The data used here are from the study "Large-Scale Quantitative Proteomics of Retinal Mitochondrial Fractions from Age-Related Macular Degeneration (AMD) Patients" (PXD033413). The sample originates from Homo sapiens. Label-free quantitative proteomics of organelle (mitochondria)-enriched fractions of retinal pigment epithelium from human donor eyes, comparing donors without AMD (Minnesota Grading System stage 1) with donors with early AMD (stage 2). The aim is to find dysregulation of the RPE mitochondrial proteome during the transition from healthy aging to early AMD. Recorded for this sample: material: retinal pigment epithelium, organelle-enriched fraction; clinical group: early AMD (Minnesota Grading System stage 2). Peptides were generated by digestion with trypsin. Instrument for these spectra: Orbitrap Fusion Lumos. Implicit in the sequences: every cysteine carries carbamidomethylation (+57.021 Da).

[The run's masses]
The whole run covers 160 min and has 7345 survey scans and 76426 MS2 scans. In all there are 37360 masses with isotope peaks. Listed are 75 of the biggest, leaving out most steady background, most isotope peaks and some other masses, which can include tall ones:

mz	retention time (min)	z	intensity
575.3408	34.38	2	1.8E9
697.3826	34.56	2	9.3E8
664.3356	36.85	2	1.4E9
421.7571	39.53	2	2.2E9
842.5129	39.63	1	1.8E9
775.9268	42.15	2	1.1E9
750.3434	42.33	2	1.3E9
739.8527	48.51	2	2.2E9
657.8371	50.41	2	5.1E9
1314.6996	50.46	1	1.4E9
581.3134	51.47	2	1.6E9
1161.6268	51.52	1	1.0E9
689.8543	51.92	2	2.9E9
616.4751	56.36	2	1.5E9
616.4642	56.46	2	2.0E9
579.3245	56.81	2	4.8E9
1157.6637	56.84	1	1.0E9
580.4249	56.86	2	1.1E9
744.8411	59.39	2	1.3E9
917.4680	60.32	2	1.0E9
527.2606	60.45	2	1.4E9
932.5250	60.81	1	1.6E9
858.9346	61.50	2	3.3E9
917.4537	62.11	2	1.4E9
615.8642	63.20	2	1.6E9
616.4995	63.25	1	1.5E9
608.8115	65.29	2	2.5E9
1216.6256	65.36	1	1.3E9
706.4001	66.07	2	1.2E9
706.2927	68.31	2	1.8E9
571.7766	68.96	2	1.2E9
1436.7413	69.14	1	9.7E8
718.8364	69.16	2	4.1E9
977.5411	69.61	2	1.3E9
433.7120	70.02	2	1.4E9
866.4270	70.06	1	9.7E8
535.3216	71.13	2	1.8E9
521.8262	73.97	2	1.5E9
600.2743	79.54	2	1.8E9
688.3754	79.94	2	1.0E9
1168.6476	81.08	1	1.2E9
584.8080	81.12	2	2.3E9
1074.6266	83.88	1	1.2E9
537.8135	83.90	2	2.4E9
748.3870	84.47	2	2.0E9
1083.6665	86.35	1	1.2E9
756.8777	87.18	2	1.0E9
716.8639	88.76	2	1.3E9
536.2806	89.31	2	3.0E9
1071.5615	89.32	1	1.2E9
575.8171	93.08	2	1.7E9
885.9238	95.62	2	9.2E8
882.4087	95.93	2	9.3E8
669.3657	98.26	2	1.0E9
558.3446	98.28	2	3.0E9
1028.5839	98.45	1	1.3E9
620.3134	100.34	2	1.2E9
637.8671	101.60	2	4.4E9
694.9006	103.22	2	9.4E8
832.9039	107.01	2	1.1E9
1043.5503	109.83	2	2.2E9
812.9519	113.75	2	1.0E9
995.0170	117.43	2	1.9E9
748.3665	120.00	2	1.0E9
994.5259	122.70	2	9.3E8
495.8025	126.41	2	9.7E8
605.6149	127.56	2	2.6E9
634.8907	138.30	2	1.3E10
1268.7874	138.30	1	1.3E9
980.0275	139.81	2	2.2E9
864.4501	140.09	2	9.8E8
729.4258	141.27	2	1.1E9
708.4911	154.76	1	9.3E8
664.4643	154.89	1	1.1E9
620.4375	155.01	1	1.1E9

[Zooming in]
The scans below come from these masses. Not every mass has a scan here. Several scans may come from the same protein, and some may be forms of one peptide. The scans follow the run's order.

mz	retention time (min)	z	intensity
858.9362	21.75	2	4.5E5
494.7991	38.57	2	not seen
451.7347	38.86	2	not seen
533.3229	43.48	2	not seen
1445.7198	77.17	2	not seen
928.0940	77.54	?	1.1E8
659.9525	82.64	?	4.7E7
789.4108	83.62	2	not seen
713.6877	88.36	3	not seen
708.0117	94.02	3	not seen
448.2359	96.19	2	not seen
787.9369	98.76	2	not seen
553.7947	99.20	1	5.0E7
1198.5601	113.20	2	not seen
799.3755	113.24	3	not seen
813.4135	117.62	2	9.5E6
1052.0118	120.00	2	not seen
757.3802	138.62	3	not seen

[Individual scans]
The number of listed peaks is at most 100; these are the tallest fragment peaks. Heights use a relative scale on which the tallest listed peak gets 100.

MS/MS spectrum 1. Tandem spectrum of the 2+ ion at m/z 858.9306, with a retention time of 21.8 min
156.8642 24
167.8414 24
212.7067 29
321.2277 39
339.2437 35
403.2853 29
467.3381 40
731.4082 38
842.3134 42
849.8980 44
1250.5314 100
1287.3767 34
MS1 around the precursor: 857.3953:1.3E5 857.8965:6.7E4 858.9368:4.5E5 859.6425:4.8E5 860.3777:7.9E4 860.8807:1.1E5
Peptide: KPLKPCCACPETKK (0.60); or another sequence or form (0.40)
Peak identities:
- 321.2277: b3-H2O
- 339.2437: b3
- 467.3381: b4
- 1250.5314: y10

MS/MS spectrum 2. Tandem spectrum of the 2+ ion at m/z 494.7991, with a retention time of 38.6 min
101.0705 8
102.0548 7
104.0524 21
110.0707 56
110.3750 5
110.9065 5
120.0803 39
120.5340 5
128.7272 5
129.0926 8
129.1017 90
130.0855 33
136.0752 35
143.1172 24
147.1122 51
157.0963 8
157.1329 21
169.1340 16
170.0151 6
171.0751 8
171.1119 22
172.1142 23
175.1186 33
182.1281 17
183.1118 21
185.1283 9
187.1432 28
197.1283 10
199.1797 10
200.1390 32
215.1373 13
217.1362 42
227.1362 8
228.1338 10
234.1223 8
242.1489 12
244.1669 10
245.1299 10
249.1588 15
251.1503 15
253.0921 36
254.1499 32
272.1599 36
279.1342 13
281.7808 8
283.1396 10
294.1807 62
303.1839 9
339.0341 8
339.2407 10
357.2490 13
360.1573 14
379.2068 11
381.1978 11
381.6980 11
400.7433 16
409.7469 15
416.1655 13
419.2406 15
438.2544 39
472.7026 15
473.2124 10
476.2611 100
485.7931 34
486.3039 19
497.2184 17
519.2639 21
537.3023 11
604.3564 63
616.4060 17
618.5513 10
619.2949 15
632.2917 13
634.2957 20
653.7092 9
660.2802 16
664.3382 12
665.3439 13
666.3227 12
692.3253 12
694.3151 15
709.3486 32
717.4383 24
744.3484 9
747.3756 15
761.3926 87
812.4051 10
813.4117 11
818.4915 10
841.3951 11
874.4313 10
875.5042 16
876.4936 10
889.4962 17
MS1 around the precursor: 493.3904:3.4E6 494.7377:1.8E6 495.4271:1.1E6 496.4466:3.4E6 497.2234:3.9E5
Peptide: LGTLKGPFR (0.99)
Peak identities:
- 120.0803: imm(F)
- 143.1172: a2
- 171.1119: b2
- 175.1186: y1
- 244.1669: a3
- 254.1499: b3-H2O
- 272.1599: b3
- 400.7433: y7-H2O 2+
- 409.7469: y7 2+
- 419.2406: y3
- 438.2544: y8 2+
- 476.2611: y4
- 485.7931: precursor-H2O 2+
- 604.3564: y5
- 717.4383: y6
- 818.4915: y7
- 875.5042: y8

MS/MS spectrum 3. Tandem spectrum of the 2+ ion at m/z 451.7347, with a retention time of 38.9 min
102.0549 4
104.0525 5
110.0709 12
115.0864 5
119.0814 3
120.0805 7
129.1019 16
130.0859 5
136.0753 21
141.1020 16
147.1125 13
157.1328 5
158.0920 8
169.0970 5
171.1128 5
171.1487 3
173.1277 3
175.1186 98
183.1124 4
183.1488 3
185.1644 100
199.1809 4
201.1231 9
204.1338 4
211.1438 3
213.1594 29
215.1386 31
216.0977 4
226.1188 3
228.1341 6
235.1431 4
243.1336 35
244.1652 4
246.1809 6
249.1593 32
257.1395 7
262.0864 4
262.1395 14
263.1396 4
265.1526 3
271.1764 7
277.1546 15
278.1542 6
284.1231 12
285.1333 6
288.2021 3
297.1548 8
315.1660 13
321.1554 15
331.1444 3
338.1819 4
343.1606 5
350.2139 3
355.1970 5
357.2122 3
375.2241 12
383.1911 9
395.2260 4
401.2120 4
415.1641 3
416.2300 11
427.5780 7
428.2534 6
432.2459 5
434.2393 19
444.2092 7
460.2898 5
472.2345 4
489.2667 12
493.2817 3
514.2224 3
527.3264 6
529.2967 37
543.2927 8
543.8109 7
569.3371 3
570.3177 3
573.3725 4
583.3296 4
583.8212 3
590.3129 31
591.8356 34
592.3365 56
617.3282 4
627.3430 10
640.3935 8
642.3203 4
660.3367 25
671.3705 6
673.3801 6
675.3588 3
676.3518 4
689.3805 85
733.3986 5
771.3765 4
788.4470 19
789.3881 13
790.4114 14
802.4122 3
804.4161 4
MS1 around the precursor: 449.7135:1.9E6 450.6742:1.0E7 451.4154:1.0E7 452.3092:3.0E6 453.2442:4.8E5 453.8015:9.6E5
Peptide: IEMPGEVK (0.99)
Peak identities:
- 102.0549: imm(E)
- 104.0525: imm(M)
- 129.1019: y1-H2O
- 130.0859: y1-NH3
- 147.1125: y1
- 215.1386: a2
- 243.1336: b2
- 246.1809: y2
- 265.1526: y5 2+
- 357.2122: y3-H2O
- 375.2241: y3
- 432.2459: y4
- 529.2967: y5
- 642.3203: y6-H2O
- 660.3367: y6
- 771.3765: y7-H2O
- 789.3881: y7

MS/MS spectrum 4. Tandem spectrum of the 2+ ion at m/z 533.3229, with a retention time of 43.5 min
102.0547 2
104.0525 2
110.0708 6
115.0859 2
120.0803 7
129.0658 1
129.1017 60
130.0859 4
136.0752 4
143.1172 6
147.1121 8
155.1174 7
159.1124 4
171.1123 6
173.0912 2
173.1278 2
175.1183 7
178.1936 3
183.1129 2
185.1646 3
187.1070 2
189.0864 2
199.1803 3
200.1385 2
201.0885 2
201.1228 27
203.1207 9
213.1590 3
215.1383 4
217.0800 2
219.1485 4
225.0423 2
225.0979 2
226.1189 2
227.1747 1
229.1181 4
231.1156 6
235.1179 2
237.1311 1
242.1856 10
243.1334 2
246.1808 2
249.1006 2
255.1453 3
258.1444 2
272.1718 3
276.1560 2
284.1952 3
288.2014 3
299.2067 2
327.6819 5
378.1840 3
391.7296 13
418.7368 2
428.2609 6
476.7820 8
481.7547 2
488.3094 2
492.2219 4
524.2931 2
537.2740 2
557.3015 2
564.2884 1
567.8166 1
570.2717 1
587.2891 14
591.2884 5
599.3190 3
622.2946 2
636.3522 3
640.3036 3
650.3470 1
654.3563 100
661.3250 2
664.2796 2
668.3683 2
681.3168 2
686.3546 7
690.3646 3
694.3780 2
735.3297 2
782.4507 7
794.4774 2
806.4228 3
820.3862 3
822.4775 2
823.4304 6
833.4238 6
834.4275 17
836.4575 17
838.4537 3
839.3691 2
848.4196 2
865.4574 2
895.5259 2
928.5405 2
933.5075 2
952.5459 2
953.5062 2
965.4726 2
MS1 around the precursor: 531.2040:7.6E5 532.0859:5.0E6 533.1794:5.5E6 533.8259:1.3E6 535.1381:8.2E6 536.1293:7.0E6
Peptide: IGLKPEGVPR (0.99)
Peak identities:
- 102.0547: imm(E)
- 143.1172: a2
- 171.1123: b2
- 175.1183: y1
- 255.1453: y2-NH3
- 272.1718: y2
- 284.1952: b3
- 299.2067: int(GLK)
- 327.6819: y6 2+
- 391.7296: y7 2+
- 428.2609: y4
- 476.7820: y9 2+
- 557.3015: y5
- 636.3522: y6-H2O
- 654.3563: y6
- 782.4507: y7
- 794.4774: b8
- 895.5259: y8
- 952.5459: y9

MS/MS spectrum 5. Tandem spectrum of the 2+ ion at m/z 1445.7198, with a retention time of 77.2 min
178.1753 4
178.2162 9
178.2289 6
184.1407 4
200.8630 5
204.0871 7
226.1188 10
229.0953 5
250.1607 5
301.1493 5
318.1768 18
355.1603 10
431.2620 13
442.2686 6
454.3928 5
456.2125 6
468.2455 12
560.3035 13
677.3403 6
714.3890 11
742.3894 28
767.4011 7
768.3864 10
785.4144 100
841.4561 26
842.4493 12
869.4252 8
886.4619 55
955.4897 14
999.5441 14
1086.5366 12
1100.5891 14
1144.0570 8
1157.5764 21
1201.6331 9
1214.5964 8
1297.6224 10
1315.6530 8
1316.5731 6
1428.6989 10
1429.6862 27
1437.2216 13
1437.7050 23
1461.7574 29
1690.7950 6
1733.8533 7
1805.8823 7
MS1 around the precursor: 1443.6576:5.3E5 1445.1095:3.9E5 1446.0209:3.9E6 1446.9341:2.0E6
Peptide: IVQTYHVNMAGTNPYTTITPQEINGK (0.99)
Peak identities:
- 226.1188: int(PQ)
- 301.1493: y3-NH3
- 318.1768: y3
- 355.1603: int(PQE)
- 431.2620: y4
- 442.2686: b4
- 468.2455: int(PQEI)
- 560.3035: y5
- 714.3890: a6
- 742.3894: b6
- 767.4011: y7-H2O
- 768.3864: y7-NH3
- 785.4144: y7
- 841.4561: b7
- 869.4252: y8-NH3
- 886.4619: y8
- 955.4897: b8
- 999.5441: y9
- 1086.5366: b9
- 1100.5891: y10
- 1157.5764: b10
- 1201.6331: y11
- 1214.5964: b11
- 1297.6224: b12-H2O
- 1315.6530: b12
- 1429.6862: b13
- 1437.2216: precursor-NH3 2+
- 1461.7574: y13
- 1733.8533: y16

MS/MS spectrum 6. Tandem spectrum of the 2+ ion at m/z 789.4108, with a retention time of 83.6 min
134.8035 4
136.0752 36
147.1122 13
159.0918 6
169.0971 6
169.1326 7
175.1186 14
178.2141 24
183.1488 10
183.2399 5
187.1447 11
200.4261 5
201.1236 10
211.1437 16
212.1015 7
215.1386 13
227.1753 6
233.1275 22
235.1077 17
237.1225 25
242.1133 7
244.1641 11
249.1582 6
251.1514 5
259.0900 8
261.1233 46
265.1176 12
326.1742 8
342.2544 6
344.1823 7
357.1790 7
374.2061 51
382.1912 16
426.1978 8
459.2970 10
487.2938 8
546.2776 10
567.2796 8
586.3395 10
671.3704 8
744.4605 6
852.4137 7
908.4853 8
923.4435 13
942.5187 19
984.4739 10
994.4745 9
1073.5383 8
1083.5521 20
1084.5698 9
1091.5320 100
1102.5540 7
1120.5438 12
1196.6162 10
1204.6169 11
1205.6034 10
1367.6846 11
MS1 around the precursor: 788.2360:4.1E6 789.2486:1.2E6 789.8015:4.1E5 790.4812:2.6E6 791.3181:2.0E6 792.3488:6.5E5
Peptide: IPYLPAAGEVEQYK (0.99)
Peak identities:
- 136.0752: imm(Y)
- 147.1122: y1
- 169.0971: int(PA)
- 183.1488: a2
- 211.1437: b2
- 233.1275: int(PY-CO)
- 261.1233: int(PY)
- 357.1790: int(VEQ)
- 374.2061: b3
- 426.1978: int(PAAGE)
- 459.2970: a4
- 487.2938: b4
- 546.2776: y10 2+
- 567.2796: y4
- 852.4137: y7
- 923.4435: y8
- 994.4745: y9
- 1073.5383: y10-H2O
- 1091.5320: y10
- 1204.6169: y11
- 1367.6846: y12

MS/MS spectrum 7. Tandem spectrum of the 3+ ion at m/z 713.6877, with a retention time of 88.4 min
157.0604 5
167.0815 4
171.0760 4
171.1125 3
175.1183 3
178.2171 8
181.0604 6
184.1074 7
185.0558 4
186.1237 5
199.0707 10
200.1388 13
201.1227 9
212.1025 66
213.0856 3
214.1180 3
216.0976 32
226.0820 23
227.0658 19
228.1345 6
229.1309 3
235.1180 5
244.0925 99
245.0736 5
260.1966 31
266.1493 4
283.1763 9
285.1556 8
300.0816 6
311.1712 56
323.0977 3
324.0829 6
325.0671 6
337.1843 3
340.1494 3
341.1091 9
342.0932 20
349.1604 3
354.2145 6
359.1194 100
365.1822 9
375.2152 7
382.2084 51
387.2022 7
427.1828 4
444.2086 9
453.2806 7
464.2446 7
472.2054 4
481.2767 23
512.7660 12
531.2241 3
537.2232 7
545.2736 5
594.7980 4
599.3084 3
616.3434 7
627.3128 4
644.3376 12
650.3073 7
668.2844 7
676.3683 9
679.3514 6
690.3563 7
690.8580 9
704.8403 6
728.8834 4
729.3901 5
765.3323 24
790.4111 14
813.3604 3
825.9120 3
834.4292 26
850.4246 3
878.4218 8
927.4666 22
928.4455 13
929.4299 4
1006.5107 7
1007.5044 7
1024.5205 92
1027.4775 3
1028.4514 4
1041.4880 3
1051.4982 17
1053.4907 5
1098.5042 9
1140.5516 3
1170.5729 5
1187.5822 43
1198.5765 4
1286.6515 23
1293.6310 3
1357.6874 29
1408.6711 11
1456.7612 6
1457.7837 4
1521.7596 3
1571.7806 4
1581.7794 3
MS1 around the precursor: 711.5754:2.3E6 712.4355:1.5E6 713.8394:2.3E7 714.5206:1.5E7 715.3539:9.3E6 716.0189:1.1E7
Peptide: NEDIPNVAVYPHNGMIDLK (0.99)
Peak identities:
- 171.1125: int(VA)
- 184.1074: int(PN-CO)
- 186.1237: int(NV-CO)
- 212.1025: int(PN)
- 214.1180: int(NV)
- 216.0976: a2
- 226.0820: b2-H2O
- 227.0658: b2-NH3
- 235.1180: int(PH)
- 244.0925: b2
- 260.1966: y2
- 285.1556: int(NVA)
- 311.1712: int(PNV)
- 341.1091: b3-H2O
- 342.0932: b3-NH3
- 349.1604: int(PHN)
- 359.1194: b3
- 382.2084: int(PNVA)
- 387.2022: y7-NH3 2+
- 444.2086: a4
- 464.2446: y8 2+
- 472.2054: b4
- 481.2767: int(PNVAV)
- 512.7660: y9 2+
- 537.2232: int(PHNGM)
- 644.3376: int(PNVAVY)
- 650.3073: int(PHNGMI)
- 676.3683: y6
- 679.3514: y12 2+
- 728.8834: y13 2+
- 729.3901: y13 2+ iso1
- 765.3323: b7-NH3
- 790.4111: y7
- 825.9120: y15-NH3 2+
- 834.4292: y15 2+
- 927.4666: y8
- 1006.5107: y9-H2O
- 1007.5044: y9-NH3
- 1024.5205: y9
- 1098.5042: b10-NH3
- 1170.5729: y10-NH3
- 1187.5822: y10
- 1286.6515: y11
- 1357.6874: y12
- 1456.7612: y13

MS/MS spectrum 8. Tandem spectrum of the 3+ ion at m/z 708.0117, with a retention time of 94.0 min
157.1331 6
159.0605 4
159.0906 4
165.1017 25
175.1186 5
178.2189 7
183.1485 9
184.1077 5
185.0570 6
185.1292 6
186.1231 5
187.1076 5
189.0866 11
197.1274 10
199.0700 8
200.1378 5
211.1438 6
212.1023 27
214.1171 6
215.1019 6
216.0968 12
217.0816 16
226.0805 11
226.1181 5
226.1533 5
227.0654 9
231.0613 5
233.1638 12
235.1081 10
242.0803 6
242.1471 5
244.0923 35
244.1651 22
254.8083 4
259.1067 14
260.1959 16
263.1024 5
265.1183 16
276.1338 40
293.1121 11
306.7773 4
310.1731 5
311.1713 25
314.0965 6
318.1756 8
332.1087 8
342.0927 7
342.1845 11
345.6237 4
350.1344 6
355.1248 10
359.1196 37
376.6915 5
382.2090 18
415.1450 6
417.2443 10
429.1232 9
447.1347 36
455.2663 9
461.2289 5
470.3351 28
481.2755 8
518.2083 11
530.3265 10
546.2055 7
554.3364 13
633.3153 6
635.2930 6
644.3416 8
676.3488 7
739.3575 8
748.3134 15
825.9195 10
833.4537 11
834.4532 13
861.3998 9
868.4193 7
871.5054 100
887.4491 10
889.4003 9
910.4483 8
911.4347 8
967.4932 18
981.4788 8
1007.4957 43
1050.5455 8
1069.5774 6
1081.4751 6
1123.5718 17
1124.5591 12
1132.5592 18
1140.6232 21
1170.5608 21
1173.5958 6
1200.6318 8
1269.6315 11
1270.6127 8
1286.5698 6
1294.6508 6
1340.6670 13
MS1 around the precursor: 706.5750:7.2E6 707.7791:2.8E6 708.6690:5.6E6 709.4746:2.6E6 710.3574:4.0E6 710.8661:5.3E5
Relative to scan 7, the neutral mass is about 17.03 Da lighter. Shared peaks include that scan's b2, b3 and y2. Shifted by that mass: scan 7's y8 to 910.4483, y9 to 1007.4957, y10 to 1170.5608, y11 to 1269.6315, y12 to 1340.6670.
Peptide: NEDIPNVAVYPHN[Ammonia-loss]GMIDLK (0.65); or another sequence or form (0.35)
Peak identities:
- 216.0968: a2
- 226.0805: b2-H2O
- 227.0654: b2-NH3
- 244.0923: b2
- 260.1959: y2
- 310.1731: y5 2+
- 342.0927: b3-NH3
- 359.1196: b3
- 825.9195: y15 2+
- 910.4483: y8
- 1007.4957: y9
- 1170.5608: y10
- 1269.6315: y11
- 1340.6670: y12

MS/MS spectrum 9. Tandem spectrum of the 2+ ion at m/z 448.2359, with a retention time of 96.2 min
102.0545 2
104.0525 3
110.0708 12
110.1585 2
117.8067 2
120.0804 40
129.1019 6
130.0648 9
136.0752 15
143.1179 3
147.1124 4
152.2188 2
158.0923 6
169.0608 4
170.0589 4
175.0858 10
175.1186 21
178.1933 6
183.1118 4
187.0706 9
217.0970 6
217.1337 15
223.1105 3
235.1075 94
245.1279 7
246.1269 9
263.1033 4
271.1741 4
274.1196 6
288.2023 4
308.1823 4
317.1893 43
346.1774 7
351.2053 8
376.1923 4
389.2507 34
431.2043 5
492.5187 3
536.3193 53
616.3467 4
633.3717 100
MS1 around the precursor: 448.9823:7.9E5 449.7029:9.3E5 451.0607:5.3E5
Peptide: DFPFTIR (0.99)
Peak identities:
- 120.0804: imm(F)
- 158.0923: y1-NH3
- 175.1186: y1
- 217.1337: int(FP-CO)
- 235.1075: a2
- 245.1279: int(FP)
- 263.1033: b2
- 271.1741: y2-NH3
- 288.2023: y2
- 308.1823: y5-H2O 2+
- 317.1893: y5 2+
- 346.1774: int(PFT)
- 389.2507: y3
- 536.3193: y4
- 616.3467: y5-NH3
- 633.3717: y5

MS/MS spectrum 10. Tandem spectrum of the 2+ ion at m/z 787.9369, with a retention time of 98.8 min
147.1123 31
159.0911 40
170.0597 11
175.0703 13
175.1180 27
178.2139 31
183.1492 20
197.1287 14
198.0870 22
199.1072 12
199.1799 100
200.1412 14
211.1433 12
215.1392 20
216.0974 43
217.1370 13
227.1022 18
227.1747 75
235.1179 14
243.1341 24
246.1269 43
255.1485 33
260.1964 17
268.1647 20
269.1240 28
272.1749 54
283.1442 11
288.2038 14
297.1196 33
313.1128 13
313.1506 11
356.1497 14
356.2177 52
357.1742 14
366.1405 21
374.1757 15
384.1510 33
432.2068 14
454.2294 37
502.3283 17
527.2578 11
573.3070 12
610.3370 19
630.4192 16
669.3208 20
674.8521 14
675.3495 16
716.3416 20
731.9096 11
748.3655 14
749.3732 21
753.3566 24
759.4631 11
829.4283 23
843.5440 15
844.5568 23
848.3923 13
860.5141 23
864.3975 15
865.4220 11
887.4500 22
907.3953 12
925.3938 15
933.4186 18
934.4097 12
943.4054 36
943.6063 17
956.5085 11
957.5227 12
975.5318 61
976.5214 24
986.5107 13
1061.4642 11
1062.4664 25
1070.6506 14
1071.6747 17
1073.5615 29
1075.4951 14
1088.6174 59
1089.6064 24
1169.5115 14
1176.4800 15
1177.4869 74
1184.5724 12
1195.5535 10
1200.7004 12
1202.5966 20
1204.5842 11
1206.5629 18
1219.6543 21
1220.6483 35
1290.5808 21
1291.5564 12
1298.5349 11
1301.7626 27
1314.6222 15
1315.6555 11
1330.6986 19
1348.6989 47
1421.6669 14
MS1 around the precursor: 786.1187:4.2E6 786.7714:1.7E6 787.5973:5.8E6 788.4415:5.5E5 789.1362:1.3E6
Peptide: LLEMLDTEKELLK (0.99)
Peak identities:
- 147.1123: y1
- 199.1799: a2
- 227.1747: b2
- 260.1964: y2
- 356.2177: b3
- 374.1757: int(LEM)
- 502.3283: y4
- 610.3370: y10 2+
- 630.4192: y5
- 674.8521: y11 2+
- 675.3495: y11 2+ iso1
- 759.4631: y6
- 860.5141: y7
- 957.5227: y8-H2O
- 975.5318: y8
- 1073.5615: b9
- 1088.6174: y9
- 1184.5724: b10-H2O
- 1202.5966: b10
- 1219.6543: y10
- 1330.6986: y11-H2O
- 1348.6989: y11

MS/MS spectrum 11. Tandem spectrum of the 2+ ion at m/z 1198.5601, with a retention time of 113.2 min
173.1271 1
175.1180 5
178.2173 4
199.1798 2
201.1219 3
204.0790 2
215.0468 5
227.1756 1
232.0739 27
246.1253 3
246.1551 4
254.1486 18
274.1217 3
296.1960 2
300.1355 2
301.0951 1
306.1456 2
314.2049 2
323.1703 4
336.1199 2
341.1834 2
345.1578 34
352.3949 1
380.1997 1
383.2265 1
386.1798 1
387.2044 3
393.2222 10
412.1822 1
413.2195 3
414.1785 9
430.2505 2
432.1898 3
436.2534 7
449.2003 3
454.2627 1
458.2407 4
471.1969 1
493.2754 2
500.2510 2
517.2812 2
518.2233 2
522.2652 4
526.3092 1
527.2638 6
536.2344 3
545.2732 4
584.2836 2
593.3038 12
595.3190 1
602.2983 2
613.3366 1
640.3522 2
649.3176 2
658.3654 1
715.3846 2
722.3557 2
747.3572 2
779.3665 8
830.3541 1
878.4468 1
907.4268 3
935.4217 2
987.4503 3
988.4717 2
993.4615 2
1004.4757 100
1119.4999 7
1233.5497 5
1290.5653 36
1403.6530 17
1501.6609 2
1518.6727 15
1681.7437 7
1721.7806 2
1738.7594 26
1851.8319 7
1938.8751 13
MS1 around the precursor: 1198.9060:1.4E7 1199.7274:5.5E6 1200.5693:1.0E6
Peptide: ACLISLGYDIGNDPQGEAEFAR (0.99)
Peak identities:
- 173.1271: int(IS-CO)
- 175.1180: y1
- 199.1798: int(LI-CO)
- 201.1219: int(IS)
- 204.0790: a2
- 227.1756: int(LI)
- 232.0739: b2
- 246.1253: int(CL-CO)
- 246.1551: y2
- 274.1217: int(CL)
- 296.1960: int(LIS-H2O)
- 314.2049: int(LIS)
- 336.1199: int(GYD)
- 345.1578: b3
- 387.2044: int(CLI)
- 393.2222: y3
- 412.1822: int(PQGE)
- 449.2003: int(LGYD)
- 458.2407: b4
- 517.2812: a5
- 522.2652: y4
- 527.2638: b5-H2O
- 545.2732: b5
- 593.3038: y5
- 640.3522: b6-H2O
- 658.3654: b6
- 715.3846: b7
- 779.3665: y7
- 878.4468: b8
- 907.4268: y8
- 987.4503: y9-NH3
- 993.4615: b9
- 1004.4757: y9
- 1119.4999: y10
- 1233.5497: y11
- 1290.5653: y12
- 1403.6530: y13
- 1501.6609: y14-NH3
- 1518.6727: y14
- 1681.7437: y15
- 1738.7594: y16
- 1851.8319: y17
- 1938.8751: y18

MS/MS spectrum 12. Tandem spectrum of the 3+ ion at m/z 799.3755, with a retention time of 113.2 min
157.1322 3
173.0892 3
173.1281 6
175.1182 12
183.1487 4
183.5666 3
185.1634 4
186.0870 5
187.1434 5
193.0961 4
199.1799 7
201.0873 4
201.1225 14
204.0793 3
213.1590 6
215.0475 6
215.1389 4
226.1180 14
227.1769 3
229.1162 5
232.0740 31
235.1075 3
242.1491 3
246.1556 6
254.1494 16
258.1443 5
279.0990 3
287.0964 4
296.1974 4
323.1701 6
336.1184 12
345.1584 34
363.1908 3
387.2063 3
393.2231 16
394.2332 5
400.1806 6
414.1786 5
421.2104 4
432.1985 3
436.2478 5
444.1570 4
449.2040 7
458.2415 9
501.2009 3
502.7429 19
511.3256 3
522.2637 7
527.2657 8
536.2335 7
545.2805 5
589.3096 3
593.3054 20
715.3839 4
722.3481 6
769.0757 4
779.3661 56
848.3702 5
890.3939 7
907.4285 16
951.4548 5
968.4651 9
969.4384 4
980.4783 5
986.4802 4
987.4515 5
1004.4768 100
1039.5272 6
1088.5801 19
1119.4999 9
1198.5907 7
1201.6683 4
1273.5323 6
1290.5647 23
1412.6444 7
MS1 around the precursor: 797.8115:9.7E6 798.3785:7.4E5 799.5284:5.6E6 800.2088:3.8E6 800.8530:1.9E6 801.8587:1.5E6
Same neutral mass as scan 11, at another charge and at about the same time. Recurring here: that scan's y3, y4, y5, y7, y8, y9, y10 and y12.
Peptide: ACLISLGYDIGNDPQGEAEFAR (0.99)
Peak identities:
- 173.1281: int(IS-CO)
- 175.1182: y1
- 186.0870: int(QG)
- 199.1799: int(LI-CO)
- 201.0873: int(EA)
- 201.1225: int(IS)
- 204.0793: a2
- 226.1180: int(PQ)
- 227.1769: int(LI)
- 229.1162: int(DI)
- 232.0740: b2
- 246.1556: y2
- 258.1443: int(SLG)
- 279.0990: int(YD)
- 287.0964: int(GND)
- 336.1184: int(GYD)
- 345.1584: b3
- 387.2063: int(CLI)
- 393.2231: y3
- 400.1806: int(DIGN)
- 421.2104: int(SLGY)
- 449.2040: int(LGYD)
- 458.2415: b4
- 502.7429: y9 2+
- 522.2637: y4
- 527.2657: b5-H2O
- 545.2805: b5
- 593.3054: y5
- 715.3839: b7
- 722.3481: y6
- 779.3661: y7
- 890.3939: y8-NH3
- 907.4285: y8
- 987.4515: y9-NH3
- 1004.4768: y9
- 1119.4999: y10
- 1273.5323: y12-NH3
- 1290.5647: y12

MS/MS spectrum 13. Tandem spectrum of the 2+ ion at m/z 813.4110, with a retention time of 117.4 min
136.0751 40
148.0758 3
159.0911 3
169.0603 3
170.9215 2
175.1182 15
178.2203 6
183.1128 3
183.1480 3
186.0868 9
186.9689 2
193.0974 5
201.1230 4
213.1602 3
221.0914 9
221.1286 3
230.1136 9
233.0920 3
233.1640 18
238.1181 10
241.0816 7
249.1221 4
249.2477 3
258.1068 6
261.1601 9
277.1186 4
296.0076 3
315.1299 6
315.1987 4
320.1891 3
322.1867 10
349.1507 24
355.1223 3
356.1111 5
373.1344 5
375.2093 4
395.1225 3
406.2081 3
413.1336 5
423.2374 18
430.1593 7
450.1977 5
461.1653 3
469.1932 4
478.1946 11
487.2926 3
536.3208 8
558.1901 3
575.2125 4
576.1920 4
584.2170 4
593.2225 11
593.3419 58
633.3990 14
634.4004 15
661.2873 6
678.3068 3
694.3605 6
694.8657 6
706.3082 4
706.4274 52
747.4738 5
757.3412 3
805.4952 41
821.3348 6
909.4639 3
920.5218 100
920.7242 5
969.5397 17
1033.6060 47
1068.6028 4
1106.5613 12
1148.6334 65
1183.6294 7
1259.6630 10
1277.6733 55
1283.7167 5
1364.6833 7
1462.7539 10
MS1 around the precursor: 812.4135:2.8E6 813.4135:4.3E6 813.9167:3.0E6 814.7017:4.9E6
Peptide: YGQEDIDVIGLTFR (0.99)
Peak identities:
- 136.0751: imm(Y)
- 175.1182: y1
- 186.0868: int(GQ)
- 193.0974: a2
- 213.1602: int(VI)
- 221.0914: b2
- 221.1286: int(TF-CO)
- 230.1136: int(QE-CO)
- 249.1221: int(TF)
- 258.1068: int(QE)
- 315.1299: int(GQE)
- 322.1867: y2
- 349.1507: b3
- 373.1344: int(QED)
- 406.2081: y3-NH3
- 423.2374: y3
- 430.1593: int(GQED)
- 450.1977: a4
- 461.1653: b4-NH3
- 478.1946: b4
- 536.3208: y4
- 575.2125: b5-H2O
- 576.1920: b5-NH3
- 593.2225: b5
- 593.3419: y5
- 678.3068: a6
- 694.3605: y12-H2O 2+
- 694.8657: y12-NH3 2+
- 706.3082: b6
- 706.4274: y6
- 805.4952: y7
- 821.3348: b7
- 920.5218: y8
- 1033.6060: y9
- 1148.6334: y10
- 1259.6630: y11-H2O
- 1277.6733: y11
- 1462.7539: y13

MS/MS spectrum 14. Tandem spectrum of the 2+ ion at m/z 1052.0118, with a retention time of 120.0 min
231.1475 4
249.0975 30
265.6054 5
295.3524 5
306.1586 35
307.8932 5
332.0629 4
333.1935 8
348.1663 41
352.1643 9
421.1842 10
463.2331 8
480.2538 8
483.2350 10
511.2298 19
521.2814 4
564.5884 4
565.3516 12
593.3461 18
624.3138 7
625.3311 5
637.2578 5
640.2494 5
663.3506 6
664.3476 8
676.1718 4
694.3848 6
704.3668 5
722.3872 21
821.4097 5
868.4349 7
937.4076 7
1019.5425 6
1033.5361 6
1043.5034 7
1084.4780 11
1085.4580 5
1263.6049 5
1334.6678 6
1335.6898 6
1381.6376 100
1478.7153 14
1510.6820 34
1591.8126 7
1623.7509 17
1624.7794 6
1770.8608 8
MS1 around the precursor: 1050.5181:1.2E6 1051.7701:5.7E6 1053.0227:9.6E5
Peptide: KGFFIEPTVFSNVTDDMR (0.99)
Peak identities:
- 306.1586: y2
- 333.1935: b3
- 352.1643: int(GFF)
- 421.1842: y3
- 463.2331: b4-NH3
- 480.2538: b4
- 565.3516: a5
- 593.3461: b5
- 637.2578: y5
- 704.3668: b6-H2O
- 722.3872: b6
- 937.4076: y8
- 1019.5425: b9
- 1043.5034: precursor-NH3 2+
- 1084.4780: y9
- 1381.6376: y12
- 1510.6820: y13
- 1623.7509: y14
- 1770.8608: y15

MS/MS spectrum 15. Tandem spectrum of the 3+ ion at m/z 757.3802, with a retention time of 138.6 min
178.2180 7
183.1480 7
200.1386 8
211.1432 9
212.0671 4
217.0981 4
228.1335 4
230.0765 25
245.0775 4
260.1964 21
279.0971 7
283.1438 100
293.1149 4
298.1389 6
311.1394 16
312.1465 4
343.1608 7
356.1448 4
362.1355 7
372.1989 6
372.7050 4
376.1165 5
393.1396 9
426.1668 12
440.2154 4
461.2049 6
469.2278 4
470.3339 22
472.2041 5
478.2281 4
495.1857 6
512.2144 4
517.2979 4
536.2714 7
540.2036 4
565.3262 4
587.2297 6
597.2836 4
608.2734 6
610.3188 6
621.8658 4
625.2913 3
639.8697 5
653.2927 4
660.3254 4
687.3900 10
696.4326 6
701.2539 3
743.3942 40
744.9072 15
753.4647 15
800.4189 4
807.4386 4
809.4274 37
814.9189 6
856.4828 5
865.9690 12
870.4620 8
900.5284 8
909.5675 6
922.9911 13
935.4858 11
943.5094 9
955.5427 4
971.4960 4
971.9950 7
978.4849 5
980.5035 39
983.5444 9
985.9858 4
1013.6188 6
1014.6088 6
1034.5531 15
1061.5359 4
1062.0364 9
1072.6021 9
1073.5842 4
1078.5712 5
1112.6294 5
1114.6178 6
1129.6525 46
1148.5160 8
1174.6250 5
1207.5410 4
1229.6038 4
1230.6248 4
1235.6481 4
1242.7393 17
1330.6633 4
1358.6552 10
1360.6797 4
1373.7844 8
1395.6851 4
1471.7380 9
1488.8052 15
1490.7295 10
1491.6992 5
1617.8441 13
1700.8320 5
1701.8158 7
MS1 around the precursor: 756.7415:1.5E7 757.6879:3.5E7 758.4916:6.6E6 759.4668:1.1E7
Peptide: FYDNIEDMIGYRPWPLIK (0.99)
Peak identities:
- 183.1480: int(PL-CO)
- 200.1386: int(NI-CO)
- 211.1432: int(PL)
- 228.1335: int(NI)
- 230.0765: int(DN)
- 245.0775: int(ED)
- 260.1964: y2
- 279.0971: int(YD)
- 283.1438: a2
- 311.1394: b2
- 343.1608: int(DNI)
- 376.1165: int(EDM)
- 393.1396: int(YDN)
- 426.1668: b3
- 470.3339: y4
- 472.2041: int(DNIE)
- 512.2144: a4
- 540.2036: b4
- 565.3262: y9 2+
- 621.8658: y10 2+
- 653.2927: b5
- 687.3900: y11 2+
- 744.9072: y12 2+
- 753.4647: y6
- 800.4189: y13-H2O 2+
- 809.4274: y13 2+
- 865.9690: y14 2+
- 909.5675: y7
- 922.9911: y15 2+
- 971.4960: y16-H2O 2+
- 971.9950: y16-NH3 2+
- 980.5035: y16 2+
- 1062.0364: y17 2+
- 1112.6294: y9-NH3
- 1129.6525: y9
- 1242.7393: y10
- 1373.7844: y11
- 1488.8052: y12
- 1617.8441: y13

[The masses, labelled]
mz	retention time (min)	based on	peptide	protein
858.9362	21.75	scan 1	KPLKPCCACPETKK (uncertain)	COX17, if the peptide is right
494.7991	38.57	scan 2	LGTLKGPFR	SLC6A13
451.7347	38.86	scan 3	IEMPGEVK	ALDH1A2
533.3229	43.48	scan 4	IGLKPEGVPR	ATP1B3
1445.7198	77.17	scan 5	IVQTYHVNMAGTNPYTTITPQEINGK	ACTN1
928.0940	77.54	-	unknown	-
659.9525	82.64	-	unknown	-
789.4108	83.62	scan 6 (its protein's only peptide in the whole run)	IPYLPAAGEVEQYK	ELFN1 (rests on one peptide)
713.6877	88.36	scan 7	NEDIPNVAVYPHNGMIDLK	ATP1B3
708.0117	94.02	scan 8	NEDIPNVAVYPHN[Ammonia-loss]GMIDLK (uncertain)	ATP1B3, if the peptide is right
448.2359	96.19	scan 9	DFPFTIR	PNPT1
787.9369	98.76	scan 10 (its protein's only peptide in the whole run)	LLEMLDTEKELLK	CCDC91 (rests on one peptide)
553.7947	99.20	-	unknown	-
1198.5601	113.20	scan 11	ACLISLGYDIGNDPQGEAEFAR	ACTN1
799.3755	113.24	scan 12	ACLISLGYDIGNDPQGEAEFAR	ACTN1
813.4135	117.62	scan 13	YGQEDIDVIGLTFR	SAG
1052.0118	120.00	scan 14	KGFFIEPTVFSNVTDDMR	ALDH1A2
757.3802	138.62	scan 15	FYDNIEDMIGYRPWPLIK	SLC6A13

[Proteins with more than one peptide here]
- Scans 2 and 15: 2 peptides of Sodium- and chloride-dependent GABA transporter 2 (SLC6A13, Q9NSD5). These scans cover residues 476-493 and 553-561 of its 602 residues.
- Scans 3 and 14: 2 peptides of Retinal dehydrogenase 2 (ALDH1A2, O94788). These scans cover residues 6-13 and 395-412 of its 518 residues.
- Scans 4 and 7: 2 peptides of Sodium/potassium-transporting ATPase subunit beta-3 (ATP1B3, P54709). These scans cover residues 179-188 and 195-213 of its 279 residues. Scan 8 may belong here too.
- Scans 5, 11 and 12: 2 peptides of Alpha-actinin-1 (ACTN1, P12814). These scans cover residues 578-603 and 773-794 of its 892 residues.